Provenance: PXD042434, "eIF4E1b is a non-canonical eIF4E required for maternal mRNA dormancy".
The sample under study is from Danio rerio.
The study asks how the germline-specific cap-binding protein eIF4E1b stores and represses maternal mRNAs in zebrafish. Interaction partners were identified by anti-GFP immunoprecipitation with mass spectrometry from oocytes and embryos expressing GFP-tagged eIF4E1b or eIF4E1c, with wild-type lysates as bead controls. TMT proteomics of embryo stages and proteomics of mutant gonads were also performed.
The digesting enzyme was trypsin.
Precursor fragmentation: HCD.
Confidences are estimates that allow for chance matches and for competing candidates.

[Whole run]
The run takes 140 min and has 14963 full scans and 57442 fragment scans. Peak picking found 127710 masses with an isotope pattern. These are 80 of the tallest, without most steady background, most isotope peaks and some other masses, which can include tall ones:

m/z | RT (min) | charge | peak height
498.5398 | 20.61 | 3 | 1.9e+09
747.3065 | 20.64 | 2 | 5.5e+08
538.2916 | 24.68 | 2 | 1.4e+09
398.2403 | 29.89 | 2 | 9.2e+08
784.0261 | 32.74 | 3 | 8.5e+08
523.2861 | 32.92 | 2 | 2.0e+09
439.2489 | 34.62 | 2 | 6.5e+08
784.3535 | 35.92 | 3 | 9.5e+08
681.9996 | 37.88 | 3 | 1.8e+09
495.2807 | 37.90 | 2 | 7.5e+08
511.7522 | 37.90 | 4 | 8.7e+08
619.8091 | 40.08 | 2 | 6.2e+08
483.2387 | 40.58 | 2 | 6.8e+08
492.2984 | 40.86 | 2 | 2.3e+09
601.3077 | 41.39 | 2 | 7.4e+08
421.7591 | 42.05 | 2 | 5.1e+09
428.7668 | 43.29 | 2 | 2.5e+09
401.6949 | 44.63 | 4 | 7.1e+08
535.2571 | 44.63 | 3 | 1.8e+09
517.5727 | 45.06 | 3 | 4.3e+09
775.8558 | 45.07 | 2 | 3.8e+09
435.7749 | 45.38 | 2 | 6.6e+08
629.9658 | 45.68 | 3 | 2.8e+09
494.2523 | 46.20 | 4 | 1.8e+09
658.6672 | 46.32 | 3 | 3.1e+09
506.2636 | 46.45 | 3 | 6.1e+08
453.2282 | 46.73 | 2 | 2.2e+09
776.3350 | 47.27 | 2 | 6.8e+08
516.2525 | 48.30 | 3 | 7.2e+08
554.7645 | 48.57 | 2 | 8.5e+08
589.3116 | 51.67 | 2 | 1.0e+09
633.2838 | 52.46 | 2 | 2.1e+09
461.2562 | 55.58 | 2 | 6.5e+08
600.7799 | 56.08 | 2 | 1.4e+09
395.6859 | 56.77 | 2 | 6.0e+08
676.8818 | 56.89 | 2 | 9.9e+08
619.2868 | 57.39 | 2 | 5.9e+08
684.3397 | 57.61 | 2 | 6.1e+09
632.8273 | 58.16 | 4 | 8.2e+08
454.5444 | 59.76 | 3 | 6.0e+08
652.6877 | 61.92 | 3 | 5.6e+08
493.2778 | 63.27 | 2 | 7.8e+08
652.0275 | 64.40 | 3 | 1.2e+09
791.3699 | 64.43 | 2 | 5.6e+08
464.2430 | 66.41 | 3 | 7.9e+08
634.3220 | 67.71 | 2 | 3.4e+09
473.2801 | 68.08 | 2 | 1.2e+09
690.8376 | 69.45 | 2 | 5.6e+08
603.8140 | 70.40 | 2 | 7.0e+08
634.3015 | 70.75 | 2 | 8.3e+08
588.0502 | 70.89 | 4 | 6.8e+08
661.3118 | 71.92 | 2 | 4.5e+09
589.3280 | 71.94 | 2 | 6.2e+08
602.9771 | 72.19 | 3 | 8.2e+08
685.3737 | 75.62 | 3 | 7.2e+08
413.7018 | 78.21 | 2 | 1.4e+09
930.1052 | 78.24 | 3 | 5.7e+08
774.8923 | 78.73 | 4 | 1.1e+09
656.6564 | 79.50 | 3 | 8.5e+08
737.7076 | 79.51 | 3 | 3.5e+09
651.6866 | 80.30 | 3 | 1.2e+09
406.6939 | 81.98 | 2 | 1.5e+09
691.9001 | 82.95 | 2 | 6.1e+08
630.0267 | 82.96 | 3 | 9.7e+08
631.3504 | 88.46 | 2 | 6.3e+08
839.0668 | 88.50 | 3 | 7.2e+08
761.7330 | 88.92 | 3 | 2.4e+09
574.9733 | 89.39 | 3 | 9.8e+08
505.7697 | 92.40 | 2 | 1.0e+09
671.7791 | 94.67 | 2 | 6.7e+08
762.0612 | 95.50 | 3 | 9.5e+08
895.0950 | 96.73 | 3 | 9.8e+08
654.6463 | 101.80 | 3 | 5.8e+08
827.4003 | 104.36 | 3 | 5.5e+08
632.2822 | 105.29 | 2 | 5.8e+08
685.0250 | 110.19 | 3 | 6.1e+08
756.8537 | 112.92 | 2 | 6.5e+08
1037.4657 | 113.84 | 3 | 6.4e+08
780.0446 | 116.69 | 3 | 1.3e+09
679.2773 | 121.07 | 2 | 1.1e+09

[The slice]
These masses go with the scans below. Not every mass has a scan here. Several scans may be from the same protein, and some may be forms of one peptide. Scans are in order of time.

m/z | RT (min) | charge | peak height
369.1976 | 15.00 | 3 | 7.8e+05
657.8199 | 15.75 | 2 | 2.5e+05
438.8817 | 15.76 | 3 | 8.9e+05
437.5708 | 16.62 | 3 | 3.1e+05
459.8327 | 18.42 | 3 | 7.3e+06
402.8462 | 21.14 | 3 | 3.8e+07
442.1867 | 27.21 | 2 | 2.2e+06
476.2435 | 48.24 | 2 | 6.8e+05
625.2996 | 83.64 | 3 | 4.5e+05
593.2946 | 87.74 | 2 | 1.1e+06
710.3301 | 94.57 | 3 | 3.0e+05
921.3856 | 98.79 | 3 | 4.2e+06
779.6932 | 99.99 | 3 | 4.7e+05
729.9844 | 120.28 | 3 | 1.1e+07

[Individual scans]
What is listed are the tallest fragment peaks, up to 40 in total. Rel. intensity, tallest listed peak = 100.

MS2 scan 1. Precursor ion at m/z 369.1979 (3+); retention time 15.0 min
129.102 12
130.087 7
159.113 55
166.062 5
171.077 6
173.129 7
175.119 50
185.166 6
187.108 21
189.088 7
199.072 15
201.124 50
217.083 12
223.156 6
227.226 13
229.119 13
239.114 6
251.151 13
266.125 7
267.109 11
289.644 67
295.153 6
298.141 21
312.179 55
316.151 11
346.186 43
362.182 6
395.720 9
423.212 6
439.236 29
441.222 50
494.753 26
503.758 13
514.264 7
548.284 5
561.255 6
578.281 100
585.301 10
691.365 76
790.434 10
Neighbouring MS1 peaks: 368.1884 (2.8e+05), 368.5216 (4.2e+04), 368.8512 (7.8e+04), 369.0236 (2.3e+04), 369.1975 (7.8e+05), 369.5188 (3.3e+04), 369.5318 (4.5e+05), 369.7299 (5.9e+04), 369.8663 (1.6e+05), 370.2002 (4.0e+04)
Sequences that fit:
- VESVLHEHR | 99%
Protein: Kinectin 1 (ktn1, E7F049)
Identified fragments: 175.119 is y_1, 312.179 is y_2, 441.222 is y_3, 578.281 is y_4, 289.644 is y_4++, 691.365 is y_5, 346.186 is y_5++, 790.434 is y_6, 395.720 is y_6++, 439.236 is y_7++, 503.758 is y_8++, 229.119 is b_2, 316.151 is b_3, 295.153 is y_2-NH3, 423.212 is y_3-H2O, 561.255 is y_4-NH3, 494.753 is y_8-H2O++, 298.141 is b_3-H2O, 201.124 is a_2, 159.113 is int. SV-CO, 187.108 is int. SV, 189.088 is int. ES-CO, 199.072 is int. ES-H2O, 217.083 is int. ES, 223.156 is int. LH-CO, 239.114 is int. HE-CO, 251.151 is int. LH, 267.109 is int. HE

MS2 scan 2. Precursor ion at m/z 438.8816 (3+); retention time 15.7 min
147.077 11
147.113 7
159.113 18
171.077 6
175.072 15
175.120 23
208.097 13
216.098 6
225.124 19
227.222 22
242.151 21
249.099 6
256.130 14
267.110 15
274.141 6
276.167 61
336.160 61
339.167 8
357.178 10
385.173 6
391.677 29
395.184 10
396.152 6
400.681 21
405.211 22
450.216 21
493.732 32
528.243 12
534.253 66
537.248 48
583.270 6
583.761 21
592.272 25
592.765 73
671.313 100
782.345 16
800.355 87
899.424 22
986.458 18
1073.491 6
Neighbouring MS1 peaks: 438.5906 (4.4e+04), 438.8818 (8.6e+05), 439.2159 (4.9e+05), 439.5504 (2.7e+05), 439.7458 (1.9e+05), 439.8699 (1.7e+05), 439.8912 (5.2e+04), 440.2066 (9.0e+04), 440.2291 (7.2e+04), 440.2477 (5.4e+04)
Sequences that fit:
- LQSSVEHEETR | 99%
Protein: Kinectin 1 (ktn1, E7F049)
Identified fragments: 175.120 is y_1, 276.167 is y_2, 405.211 is y_3, 534.253 is y_4, 671.313 is y_5, 336.160 is y_5++, 800.355 is y_6, 400.681 is y_6++, 899.424 is y_7, 450.216 is y_7++, 986.458 is y_8, 493.732 is y_8++, 1073.491 is y_9, 537.248 is y_9++, 242.151 is b_2, 782.345 is y_6-H2O, 391.677 is y_6-H2O++, 528.243 is y_9-H2O++, 592.272 is y_10-H2O++, 592.765 is y_10-NH3++, 225.124 is b_2-NH3, 147.077 is int. SS-CO, 175.072 is int. SS, 216.098 is int. QS, 249.099 is int. EH-H2O, 256.130 is int. SSV-H2O, 267.110 is int. EH, 274.141 is int. SSV, 396.152 is int. EHE

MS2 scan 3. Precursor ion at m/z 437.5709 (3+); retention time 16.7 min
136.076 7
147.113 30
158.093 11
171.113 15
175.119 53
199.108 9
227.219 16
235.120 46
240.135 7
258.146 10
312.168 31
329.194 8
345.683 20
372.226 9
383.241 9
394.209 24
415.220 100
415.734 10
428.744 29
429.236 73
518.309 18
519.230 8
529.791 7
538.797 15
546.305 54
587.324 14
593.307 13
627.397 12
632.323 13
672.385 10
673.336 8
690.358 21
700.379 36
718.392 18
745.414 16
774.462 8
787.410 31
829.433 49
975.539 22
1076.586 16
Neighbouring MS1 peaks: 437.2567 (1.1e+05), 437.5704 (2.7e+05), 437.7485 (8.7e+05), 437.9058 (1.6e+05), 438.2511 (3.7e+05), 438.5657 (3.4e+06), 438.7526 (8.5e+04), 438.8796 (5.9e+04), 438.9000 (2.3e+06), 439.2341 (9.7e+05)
Sequences that fit:
- HPTGGSFVRPQK | 99%
Protein: Tubulin-specific chaperone E (tbce, Q5U378)
Identified fragments: 147.113 is y_1, 372.226 is y_3, 627.397 is y_5, 774.462 is y_6, 975.539 is y_9, 1076.586 is y_10, 538.797 is y_10++, 587.324 is y_11++, 235.120 is b_2, 258.146 is y_2-NH3, 529.791 is y_10-H2O++, 519.230 is b_6-H2O

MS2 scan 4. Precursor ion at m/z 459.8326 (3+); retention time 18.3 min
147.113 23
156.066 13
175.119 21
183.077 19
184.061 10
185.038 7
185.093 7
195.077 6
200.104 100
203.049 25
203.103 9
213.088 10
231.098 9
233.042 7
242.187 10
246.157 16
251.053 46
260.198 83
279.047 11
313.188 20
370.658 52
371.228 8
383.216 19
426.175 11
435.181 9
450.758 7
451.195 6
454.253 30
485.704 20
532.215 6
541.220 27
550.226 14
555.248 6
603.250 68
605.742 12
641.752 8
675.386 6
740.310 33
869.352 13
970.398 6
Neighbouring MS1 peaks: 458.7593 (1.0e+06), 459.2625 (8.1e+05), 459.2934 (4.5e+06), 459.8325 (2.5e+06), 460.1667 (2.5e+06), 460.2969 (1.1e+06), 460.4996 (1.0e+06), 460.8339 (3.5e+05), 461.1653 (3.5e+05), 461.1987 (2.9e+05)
Sequences that fit:
- C[+45.9877]EETEHC[+45.9877]AHAR | 90%
Protein: Cytochrome b-c1 complex subunit 6 (uqcrh, Q3B750)
Identified fragments: 175.119 is y_1, 246.157 is y_2, 383.216 is y_3, 454.253 is y_4, 603.250 is y_5, 740.310 is y_6, 370.658 is y_6++, 869.352 is y_7, 435.181 is y_7++, 970.398 is y_8, 485.704 is y_8++, 550.226 is y_9++, 279.047 is b_2, 426.175 is y_7-H2O++, 541.220 is y_9-H2O++, 605.742 is y_10-H2O++, 251.053 is a_2, 203.103 is int. ET-CO, 213.088 is int. ET-H2O, 231.098 is int. ET

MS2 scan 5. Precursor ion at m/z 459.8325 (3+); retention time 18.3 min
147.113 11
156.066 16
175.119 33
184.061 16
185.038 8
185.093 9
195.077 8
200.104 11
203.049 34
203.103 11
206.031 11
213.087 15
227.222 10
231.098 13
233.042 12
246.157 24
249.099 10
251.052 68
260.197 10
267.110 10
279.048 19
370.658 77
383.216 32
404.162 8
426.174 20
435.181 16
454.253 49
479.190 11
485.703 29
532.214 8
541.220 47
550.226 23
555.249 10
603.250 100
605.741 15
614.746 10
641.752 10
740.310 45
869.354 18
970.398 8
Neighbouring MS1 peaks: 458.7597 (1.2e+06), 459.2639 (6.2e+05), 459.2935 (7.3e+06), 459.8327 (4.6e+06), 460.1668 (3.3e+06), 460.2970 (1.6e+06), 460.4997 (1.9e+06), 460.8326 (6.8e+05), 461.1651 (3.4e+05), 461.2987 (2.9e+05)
Same precursor as scan 4 and at about the same time. Recurring here: that scan's y_5, y_6, y_6++, y_7, y_7++, y_8, y_8++ and y_9++.
Sequences that fit:
- C[+45.9877]EETEHC[+45.9877]AHAR | 90%
Protein: Cytochrome b-c1 complex subunit 6 (uqcrh, Q3B750)
Identified fragments: 175.119 is y_1, 246.157 is y_2, 383.216 is y_3, 454.253 is y_4, 603.250 is y_5, 740.310 is y_6, 370.658 is y_6++, 869.354 is y_7, 435.181 is y_7++, 970.398 is y_8, 485.703 is y_8++, 550.226 is y_9++, 614.746 is y_10++, 279.048 is b_2, 426.174 is y_7-H2O++, 541.220 is y_9-H2O++, 605.741 is y_10-H2O++, 251.052 is a_2, 203.103 is int. ET-CO, 213.087 is int. ET-H2O, 231.098 is int. ET, 249.099 is int. EH-H2O, 267.110 is int. EH

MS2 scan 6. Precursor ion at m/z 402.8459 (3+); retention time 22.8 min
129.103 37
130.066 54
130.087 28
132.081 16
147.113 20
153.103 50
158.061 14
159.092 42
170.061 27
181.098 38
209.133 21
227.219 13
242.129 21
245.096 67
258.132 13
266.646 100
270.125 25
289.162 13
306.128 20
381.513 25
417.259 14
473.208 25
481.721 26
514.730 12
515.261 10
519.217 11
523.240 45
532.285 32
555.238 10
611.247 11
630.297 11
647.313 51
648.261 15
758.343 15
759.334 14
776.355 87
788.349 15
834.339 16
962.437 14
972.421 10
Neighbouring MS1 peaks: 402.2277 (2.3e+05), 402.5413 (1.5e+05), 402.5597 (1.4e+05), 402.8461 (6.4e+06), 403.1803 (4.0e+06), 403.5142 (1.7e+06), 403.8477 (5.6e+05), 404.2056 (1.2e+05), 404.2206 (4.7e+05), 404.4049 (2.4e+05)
Sequences that fit: no peptide assigned

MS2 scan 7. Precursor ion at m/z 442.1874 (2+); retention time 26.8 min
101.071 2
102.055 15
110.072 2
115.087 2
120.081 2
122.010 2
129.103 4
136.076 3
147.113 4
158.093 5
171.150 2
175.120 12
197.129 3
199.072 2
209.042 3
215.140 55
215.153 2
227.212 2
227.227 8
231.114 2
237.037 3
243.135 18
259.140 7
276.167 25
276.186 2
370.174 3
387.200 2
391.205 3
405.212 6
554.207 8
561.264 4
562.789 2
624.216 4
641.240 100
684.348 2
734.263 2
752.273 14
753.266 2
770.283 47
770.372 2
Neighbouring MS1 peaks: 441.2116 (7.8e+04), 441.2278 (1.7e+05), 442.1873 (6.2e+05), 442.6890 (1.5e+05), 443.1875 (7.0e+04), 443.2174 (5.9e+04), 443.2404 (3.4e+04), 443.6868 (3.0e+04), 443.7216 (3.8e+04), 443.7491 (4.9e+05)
Sequences that fit:
- LESC[+45.9877]ETR | 90%
Protein: Cytochrome b-c1 complex subunit 6 (uqcrh, Q3B750)
Identified fragments: 175.120 is y_1, 276.167 is y_2, 405.212 is y_3, 554.207 is y_4, 641.240 is y_5, 770.283 is y_6, 243.135 is b_2, 158.093 is y_1-NH3, 259.140 is y_2-NH3, 387.200 is y_3-H2O, 624.216 is y_5-NH3, 752.273 is y_6-H2O, 215.140 is a_2, 209.042 is int. SC[+45.9877]-CO, 237.037 is int. SC[+45.9877], 102.055 is imm. E

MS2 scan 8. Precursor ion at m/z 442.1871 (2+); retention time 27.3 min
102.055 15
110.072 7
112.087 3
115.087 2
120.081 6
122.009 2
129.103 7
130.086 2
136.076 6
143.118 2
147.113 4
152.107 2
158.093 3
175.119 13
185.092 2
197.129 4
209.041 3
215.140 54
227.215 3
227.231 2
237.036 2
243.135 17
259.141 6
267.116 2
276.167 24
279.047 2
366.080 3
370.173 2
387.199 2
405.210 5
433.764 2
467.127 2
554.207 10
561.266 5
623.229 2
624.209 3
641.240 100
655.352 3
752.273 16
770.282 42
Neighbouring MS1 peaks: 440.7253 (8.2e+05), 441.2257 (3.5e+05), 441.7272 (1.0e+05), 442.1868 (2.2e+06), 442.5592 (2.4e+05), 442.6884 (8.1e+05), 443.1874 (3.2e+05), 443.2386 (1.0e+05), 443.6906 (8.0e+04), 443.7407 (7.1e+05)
The same precursor as scan 7 and at about the same time. The peaks in common include scan 7's b_2, y_1, y_2, y_3, y_4, y_5 and y_6.
Sequences that fit:
- LESC[+45.9877]ETR | 90%
Protein: Cytochrome b-c1 complex subunit 6 (uqcrh, Q3B750)
Identified fragments: 175.119 is y_1, 276.167 is y_2, 405.210 is y_3, 554.207 is y_4, 641.240 is y_5, 770.282 is y_6, 243.135 is b_2, 158.093 is y_1-NH3, 259.141 is y_2-NH3, 387.199 is y_3-H2O, 623.229 is y_5-H2O, 624.209 is y_5-NH3, 752.273 is y_6-H2O, 215.140 is a_2, 209.041 is int. SC[+45.9877]-CO, 237.036 is int. SC[+45.9877], 279.047 is int. C[+45.9877]E, 366.080 is int. ESC[+45.9877], 467.127 is int. SC[+45.9877]ET, 102.055 is imm. E, 112.087 is imm. R-NH3

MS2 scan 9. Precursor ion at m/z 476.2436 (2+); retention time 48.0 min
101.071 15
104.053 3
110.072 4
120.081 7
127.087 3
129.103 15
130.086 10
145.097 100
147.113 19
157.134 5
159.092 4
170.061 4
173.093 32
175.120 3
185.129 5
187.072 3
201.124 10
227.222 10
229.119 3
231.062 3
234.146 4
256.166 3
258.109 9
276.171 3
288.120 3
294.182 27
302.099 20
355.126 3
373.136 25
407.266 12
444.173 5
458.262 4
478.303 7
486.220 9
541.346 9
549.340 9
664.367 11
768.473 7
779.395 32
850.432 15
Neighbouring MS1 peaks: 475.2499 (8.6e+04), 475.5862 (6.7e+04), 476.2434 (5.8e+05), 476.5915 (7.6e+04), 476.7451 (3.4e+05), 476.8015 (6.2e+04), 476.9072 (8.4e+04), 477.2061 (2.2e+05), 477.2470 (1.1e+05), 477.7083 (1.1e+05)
Sequences that fit:
- TADDAALFK | 99%
Protein: E3 SUMO-protein ligase RanBP2 isoform X1 (ranbp2, A0AC58GFB4)
Identified fragments: 147.113 is y_1, 294.182 is y_2, 407.266 is y_3, 478.303 is y_4, 549.340 is y_5, 664.367 is y_6, 779.395 is y_7, 850.432 is y_8, 173.093 is b_2, 288.120 is b_3, 129.103 is y_1-H2O, 130.086 is y_1-NH3, 276.171 is y_2-H2O, 145.097 is a_2, 157.134 is int. AL-CO, 185.129 is int. AL, 187.072 is int. AD, 231.062 is int. DD, 256.166 is int. AAL, 258.109 is int. DAA, 302.099 is int. ADD, 373.136 is int. ADDA, 120.081 is imm. F

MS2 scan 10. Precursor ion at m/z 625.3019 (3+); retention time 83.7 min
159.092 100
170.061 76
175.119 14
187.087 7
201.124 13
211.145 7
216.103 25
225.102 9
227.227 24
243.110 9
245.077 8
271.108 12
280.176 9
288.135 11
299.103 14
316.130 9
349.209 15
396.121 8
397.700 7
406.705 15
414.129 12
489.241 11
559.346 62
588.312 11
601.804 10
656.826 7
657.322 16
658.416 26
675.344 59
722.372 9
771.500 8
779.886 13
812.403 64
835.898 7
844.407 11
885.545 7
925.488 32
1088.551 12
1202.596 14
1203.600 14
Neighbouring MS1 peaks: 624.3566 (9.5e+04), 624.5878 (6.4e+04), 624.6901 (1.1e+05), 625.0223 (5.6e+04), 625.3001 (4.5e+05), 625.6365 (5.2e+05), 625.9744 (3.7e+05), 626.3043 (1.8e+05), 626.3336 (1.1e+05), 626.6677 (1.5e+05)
Sequences that fit:
- WEDLQNYLHSVNAER | 99%
Protein: Kinectin 1 (ktn1, E7F049)
Identified fragments: 175.119 is y_1, 489.241 is y_4, 588.312 is y_5, 675.344 is y_6, 812.403 is y_7, 406.705 is y_7++, 925.488 is y_8, 1088.551 is y_9, 1202.596 is y_10, 601.804 is y_10++, 722.372 is y_12++, 779.886 is y_13++, 844.407 is y_14++, 316.130 is b_2, 397.700 is y_7-H2O++, 656.826 is y_11-H2O++, 835.898 is y_14-NH3++, 288.135 is a_2, 243.110 is int. QN, 245.077 is int. ED, 159.092 is imm. W, 1203.600 is y_10 M+1

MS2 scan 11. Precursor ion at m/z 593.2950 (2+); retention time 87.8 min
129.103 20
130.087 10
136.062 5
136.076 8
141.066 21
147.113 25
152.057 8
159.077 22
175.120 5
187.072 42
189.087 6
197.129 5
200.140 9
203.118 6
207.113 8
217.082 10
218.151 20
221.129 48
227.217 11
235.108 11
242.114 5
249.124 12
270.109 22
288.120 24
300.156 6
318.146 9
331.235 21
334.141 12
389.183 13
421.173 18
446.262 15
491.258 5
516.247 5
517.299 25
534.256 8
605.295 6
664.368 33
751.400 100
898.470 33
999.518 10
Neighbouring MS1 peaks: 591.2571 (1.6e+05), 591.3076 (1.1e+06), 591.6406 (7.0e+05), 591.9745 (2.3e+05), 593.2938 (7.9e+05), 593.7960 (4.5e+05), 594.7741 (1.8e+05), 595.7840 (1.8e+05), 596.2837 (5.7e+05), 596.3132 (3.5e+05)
Sequences that fit:
- ADTFSFADLAK | 99%
Protein: E3 SUMO-protein ligase RanBP2 isoform X1 (ranbp2, A0AC58GFB4)
Identified fragments: 147.113 is y_1, 218.151 is y_2, 331.235 is y_3, 446.262 is y_4, 517.299 is y_5, 664.368 is y_6, 751.400 is y_7, 898.470 is y_8, 999.518 is y_9, 187.072 is b_2, 288.120 is b_3, 129.103 is y_1-H2O, 130.087 is y_1-NH3, 200.140 is y_2-H2O, 491.258 is y_9-H2O++, 270.109 is b_3-H2O, 159.077 is a_2, 189.087 is int. DT-CO, 207.113 is int. FS-CO, 217.082 is int. DT, 221.129 is int. TF-CO, 235.108 is int. FS, 249.124 is int. TF, 300.156 is int. ADL, 334.141 is int. FAD, 421.173 is int. SFAD

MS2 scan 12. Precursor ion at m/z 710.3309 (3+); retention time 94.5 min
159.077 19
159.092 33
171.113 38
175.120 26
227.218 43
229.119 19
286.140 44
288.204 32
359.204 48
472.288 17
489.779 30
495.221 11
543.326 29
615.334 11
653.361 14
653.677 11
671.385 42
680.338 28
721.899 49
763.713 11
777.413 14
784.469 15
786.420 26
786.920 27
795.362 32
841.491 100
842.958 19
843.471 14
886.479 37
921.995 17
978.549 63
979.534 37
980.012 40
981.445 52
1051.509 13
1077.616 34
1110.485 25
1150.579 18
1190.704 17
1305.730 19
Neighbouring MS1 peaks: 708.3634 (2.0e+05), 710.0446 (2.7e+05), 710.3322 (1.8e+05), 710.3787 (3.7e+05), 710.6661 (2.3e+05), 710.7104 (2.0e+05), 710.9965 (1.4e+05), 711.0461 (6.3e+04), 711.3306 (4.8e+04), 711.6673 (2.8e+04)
Sequences that fit:
- LDSETTSTALEWDNYDLR | 90%
Protein: E3 SUMO-protein ligase RanBP2 isoform X1 (ranbp2, A0AC58GFB4)
Identified fragments: 175.120 is y_1, 288.204 is y_2, 680.338 is y_5, 795.362 is y_6, 981.445 is y_7, 1110.485 is y_8, 229.119 is b_2, 159.092 is imm. W

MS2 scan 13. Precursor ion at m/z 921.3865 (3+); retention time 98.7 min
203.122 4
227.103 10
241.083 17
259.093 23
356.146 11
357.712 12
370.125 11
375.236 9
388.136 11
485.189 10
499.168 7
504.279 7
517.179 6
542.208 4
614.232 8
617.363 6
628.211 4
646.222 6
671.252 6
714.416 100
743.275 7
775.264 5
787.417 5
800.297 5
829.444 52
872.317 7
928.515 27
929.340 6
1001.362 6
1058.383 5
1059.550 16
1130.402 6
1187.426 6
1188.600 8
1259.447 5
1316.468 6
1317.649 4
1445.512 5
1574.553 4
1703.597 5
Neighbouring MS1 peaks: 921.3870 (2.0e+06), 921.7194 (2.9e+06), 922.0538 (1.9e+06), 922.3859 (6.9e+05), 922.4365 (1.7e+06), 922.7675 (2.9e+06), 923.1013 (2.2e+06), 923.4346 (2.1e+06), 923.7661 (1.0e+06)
Sequences that fit:
- GEPEEEEEEEEEEEMVDPLETVR | 99%
Protein: Cytochrome b-c1 complex subunit 6 (uqcrh, Q3B750)
Identified fragments: 375.236 is y_3, 504.279 is y_4, 617.363 is y_5, 714.416 is y_6, 357.712 is y_6++, 829.444 is y_7, 928.515 is y_8, 1059.550 is y_9, 1188.600 is y_10, 1317.649 is y_11, 542.208 is b_5, 671.252 is b_6, 800.297 is b_7, 929.340 is b_8, 1058.383 is b_9, 1187.426 is b_10, 1316.468 is b_11, 1445.512 is b_12, 1574.553 is b_13, 1703.597 is b_14, 227.103 is int. EP, 241.083 is int. EE-H2O, 259.093 is int. EE, 356.146 is int. EPE, 370.125 is int. EEE-H2O, 388.136 is int. EEE, 485.189 is int. EPEE, 517.179 is int. EEEE, 614.232 is int. PEEEE, 743.275 is int. PEEEEE

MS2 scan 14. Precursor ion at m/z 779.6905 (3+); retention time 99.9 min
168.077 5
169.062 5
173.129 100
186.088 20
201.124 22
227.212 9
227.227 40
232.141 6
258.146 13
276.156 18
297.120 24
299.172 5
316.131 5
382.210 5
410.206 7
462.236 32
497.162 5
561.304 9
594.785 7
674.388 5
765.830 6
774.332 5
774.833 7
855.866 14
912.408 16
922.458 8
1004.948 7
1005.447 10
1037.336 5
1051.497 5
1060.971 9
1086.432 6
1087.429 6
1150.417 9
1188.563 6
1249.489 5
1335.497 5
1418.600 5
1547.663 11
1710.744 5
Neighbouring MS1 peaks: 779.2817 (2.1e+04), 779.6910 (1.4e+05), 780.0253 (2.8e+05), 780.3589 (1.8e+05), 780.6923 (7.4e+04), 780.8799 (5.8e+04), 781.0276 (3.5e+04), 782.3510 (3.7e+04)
Sequences that fit:
- SLQGQLYEDDHEC[+45.9877]VLVWEK | 90%
Protein: E3 SUMO-protein ligase RanBP2 isoform X1 (ranbp2, A0AC58GFB4)
Identified fragments: 276.156 is y_2, 462.236 is y_3, 561.304 is y_4, 674.388 is y_5, 922.458 is y_7, 1051.497 is y_8, 1188.563 is y_9, 594.785 is y_9++, 1418.600 is y_11, 1547.663 is y_12, 774.332 is y_12++, 1710.744 is y_13, 855.866 is y_13++, 912.408 is y_14++, 1004.948 is y_16++, 201.124 is b_2, 258.146 is y_2-H2O, 765.830 is y_12-NH3++, 173.129 is a_2, 186.088 is int. QG, 299.172 is int. LQG, 316.131 is int. WE, 497.162 is int. EDDH, 774.833 is y_12++ M+1, 1005.447 is y_16++ M+1

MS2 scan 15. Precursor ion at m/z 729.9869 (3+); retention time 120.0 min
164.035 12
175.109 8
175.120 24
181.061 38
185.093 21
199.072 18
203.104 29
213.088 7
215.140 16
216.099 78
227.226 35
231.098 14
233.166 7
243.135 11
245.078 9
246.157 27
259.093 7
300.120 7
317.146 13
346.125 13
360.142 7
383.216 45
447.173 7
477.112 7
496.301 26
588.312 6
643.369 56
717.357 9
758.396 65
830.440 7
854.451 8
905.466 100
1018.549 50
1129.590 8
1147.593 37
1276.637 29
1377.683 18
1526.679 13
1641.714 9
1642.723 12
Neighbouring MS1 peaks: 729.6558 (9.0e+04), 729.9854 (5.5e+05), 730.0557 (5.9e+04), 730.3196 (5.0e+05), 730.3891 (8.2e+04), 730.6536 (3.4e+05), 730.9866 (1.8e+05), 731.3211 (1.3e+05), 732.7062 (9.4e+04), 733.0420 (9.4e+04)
Sequences that fit:
- SQTTEDC[+45.9877]TEELFDFLHAR | 90%
Protein: Cytochrome b-c1 complex subunit 6 (uqcrh, Q3B750)
Identified fragments: 175.120 is y_1, 246.157 is y_2, 383.216 is y_3, 496.301 is y_4, 643.369 is y_5, 758.396 is y_6, 905.466 is y_7, 1018.549 is y_8, 1147.593 is y_9, 1276.637 is y_10, 1377.683 is y_11, 1526.679 is y_12, 1641.714 is y_13, 216.099 is b_2, 317.146 is b_3, 1129.590 is y_9-H2O, 199.072 is b_2-NH3, 300.120 is b_3-NH3, 175.109 is int. TT-CO, 185.093 is int. TT-H2O, 203.104 is int. TT, 213.088 is int. TE-H2O, 215.140 is int. EL-CO, 231.098 is int. TE, 243.135 is int. EL, 245.078 is int. ED, 259.093 is int. EE, 346.125 is int. TED, 360.142 is int. TEE, 447.173 is int. TTED, 1642.723 is y_13 M+1

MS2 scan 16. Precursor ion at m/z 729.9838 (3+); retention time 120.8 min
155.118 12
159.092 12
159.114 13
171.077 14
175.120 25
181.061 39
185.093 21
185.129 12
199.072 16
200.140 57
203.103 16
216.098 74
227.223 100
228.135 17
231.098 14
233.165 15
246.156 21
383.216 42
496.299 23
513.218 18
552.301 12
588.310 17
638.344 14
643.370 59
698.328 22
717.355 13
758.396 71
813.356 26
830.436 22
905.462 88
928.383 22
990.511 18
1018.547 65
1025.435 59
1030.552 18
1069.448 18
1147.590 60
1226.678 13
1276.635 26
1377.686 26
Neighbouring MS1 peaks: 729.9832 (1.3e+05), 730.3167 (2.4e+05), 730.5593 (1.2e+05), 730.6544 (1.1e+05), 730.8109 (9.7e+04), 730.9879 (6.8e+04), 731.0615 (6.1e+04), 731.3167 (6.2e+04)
The same precursor as scan 15. Shared peaks include scan 15's y_4, y_5, y_6, y_7, y_8, y_9, y_10 and y_11.
Sequences that fit:
- SQTTEDC[+45.9877]TEELFDFLHAR | 90%
Protein: Cytochrome b-c1 complex subunit 6 (uqcrh, Q3B750)
Identified fragments: 175.120 is y_1, 246.156 is y_2, 383.216 is y_3, 496.299 is y_4, 643.370 is y_5, 758.396 is y_6, 905.462 is y_7, 1018.547 is y_8, 1147.590 is y_9, 1276.635 is y_10, 1377.686 is y_11, 216.098 is b_2, 199.072 is b_2-NH3, 185.093 is int. TT-H2O, 203.103 is int. TT, 231.098 is int. TE

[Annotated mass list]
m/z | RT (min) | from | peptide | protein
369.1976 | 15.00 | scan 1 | VESVLHEHR | ktn1
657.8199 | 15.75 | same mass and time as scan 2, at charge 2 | LQSSVEHEETR | ktn1
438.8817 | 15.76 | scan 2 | LQSSVEHEETR | ktn1
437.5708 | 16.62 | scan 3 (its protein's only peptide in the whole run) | HPTGGSFVRPQK | tbce (rests on one peptide)
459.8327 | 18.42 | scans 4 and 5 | C[+45.9877]EETEHC[+45.9877]AHAR | uqcrh
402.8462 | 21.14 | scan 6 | no label | -
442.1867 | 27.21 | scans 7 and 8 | LESC[+45.9877]ETR | uqcrh
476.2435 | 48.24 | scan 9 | TADDAALFK | ranbp2
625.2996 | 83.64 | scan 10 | WEDLQNYLHSVNAER | ktn1
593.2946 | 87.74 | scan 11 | ADTFSFADLAK | ranbp2
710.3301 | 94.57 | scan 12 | LDSETTSTALEWDNYDLR | ranbp2
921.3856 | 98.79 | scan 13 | GEPEEEEEEEEEEEMVDPLETVR | uqcrh
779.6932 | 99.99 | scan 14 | SLQGQLYEDDHEC[+45.9877]VLVWEK | ranbp2
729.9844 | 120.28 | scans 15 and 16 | SQTTEDC[+45.9877]TEELFDFLHAR | uqcrh

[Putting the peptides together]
- Scans 1, 2 and 10: 3 peptides of Kinectin 1 (ktn1, E7F049). These scans cover residues 422-430, 543-557 and 1052-1062 of its 1262 residues.
- Scans 4, 5, 7, 8, 13, 15 and 16: 4 peptides of Cytochrome b-c1 complex subunit 6 (uqcrh, Q3B750). These scans cover residues 11-33, 36-46, 49-55 and 60-77 of its 90 residues.
- Scans 9, 11, 12 and 14: 4 peptides of E3 SUMO-protein ligase RanBP2 isoform X1 (ranbp2, A0AC58GFB4). These scans cover residues 1020-1028, 1483-1493, 1740-1757 and 2193-2211 of its 2746 residues.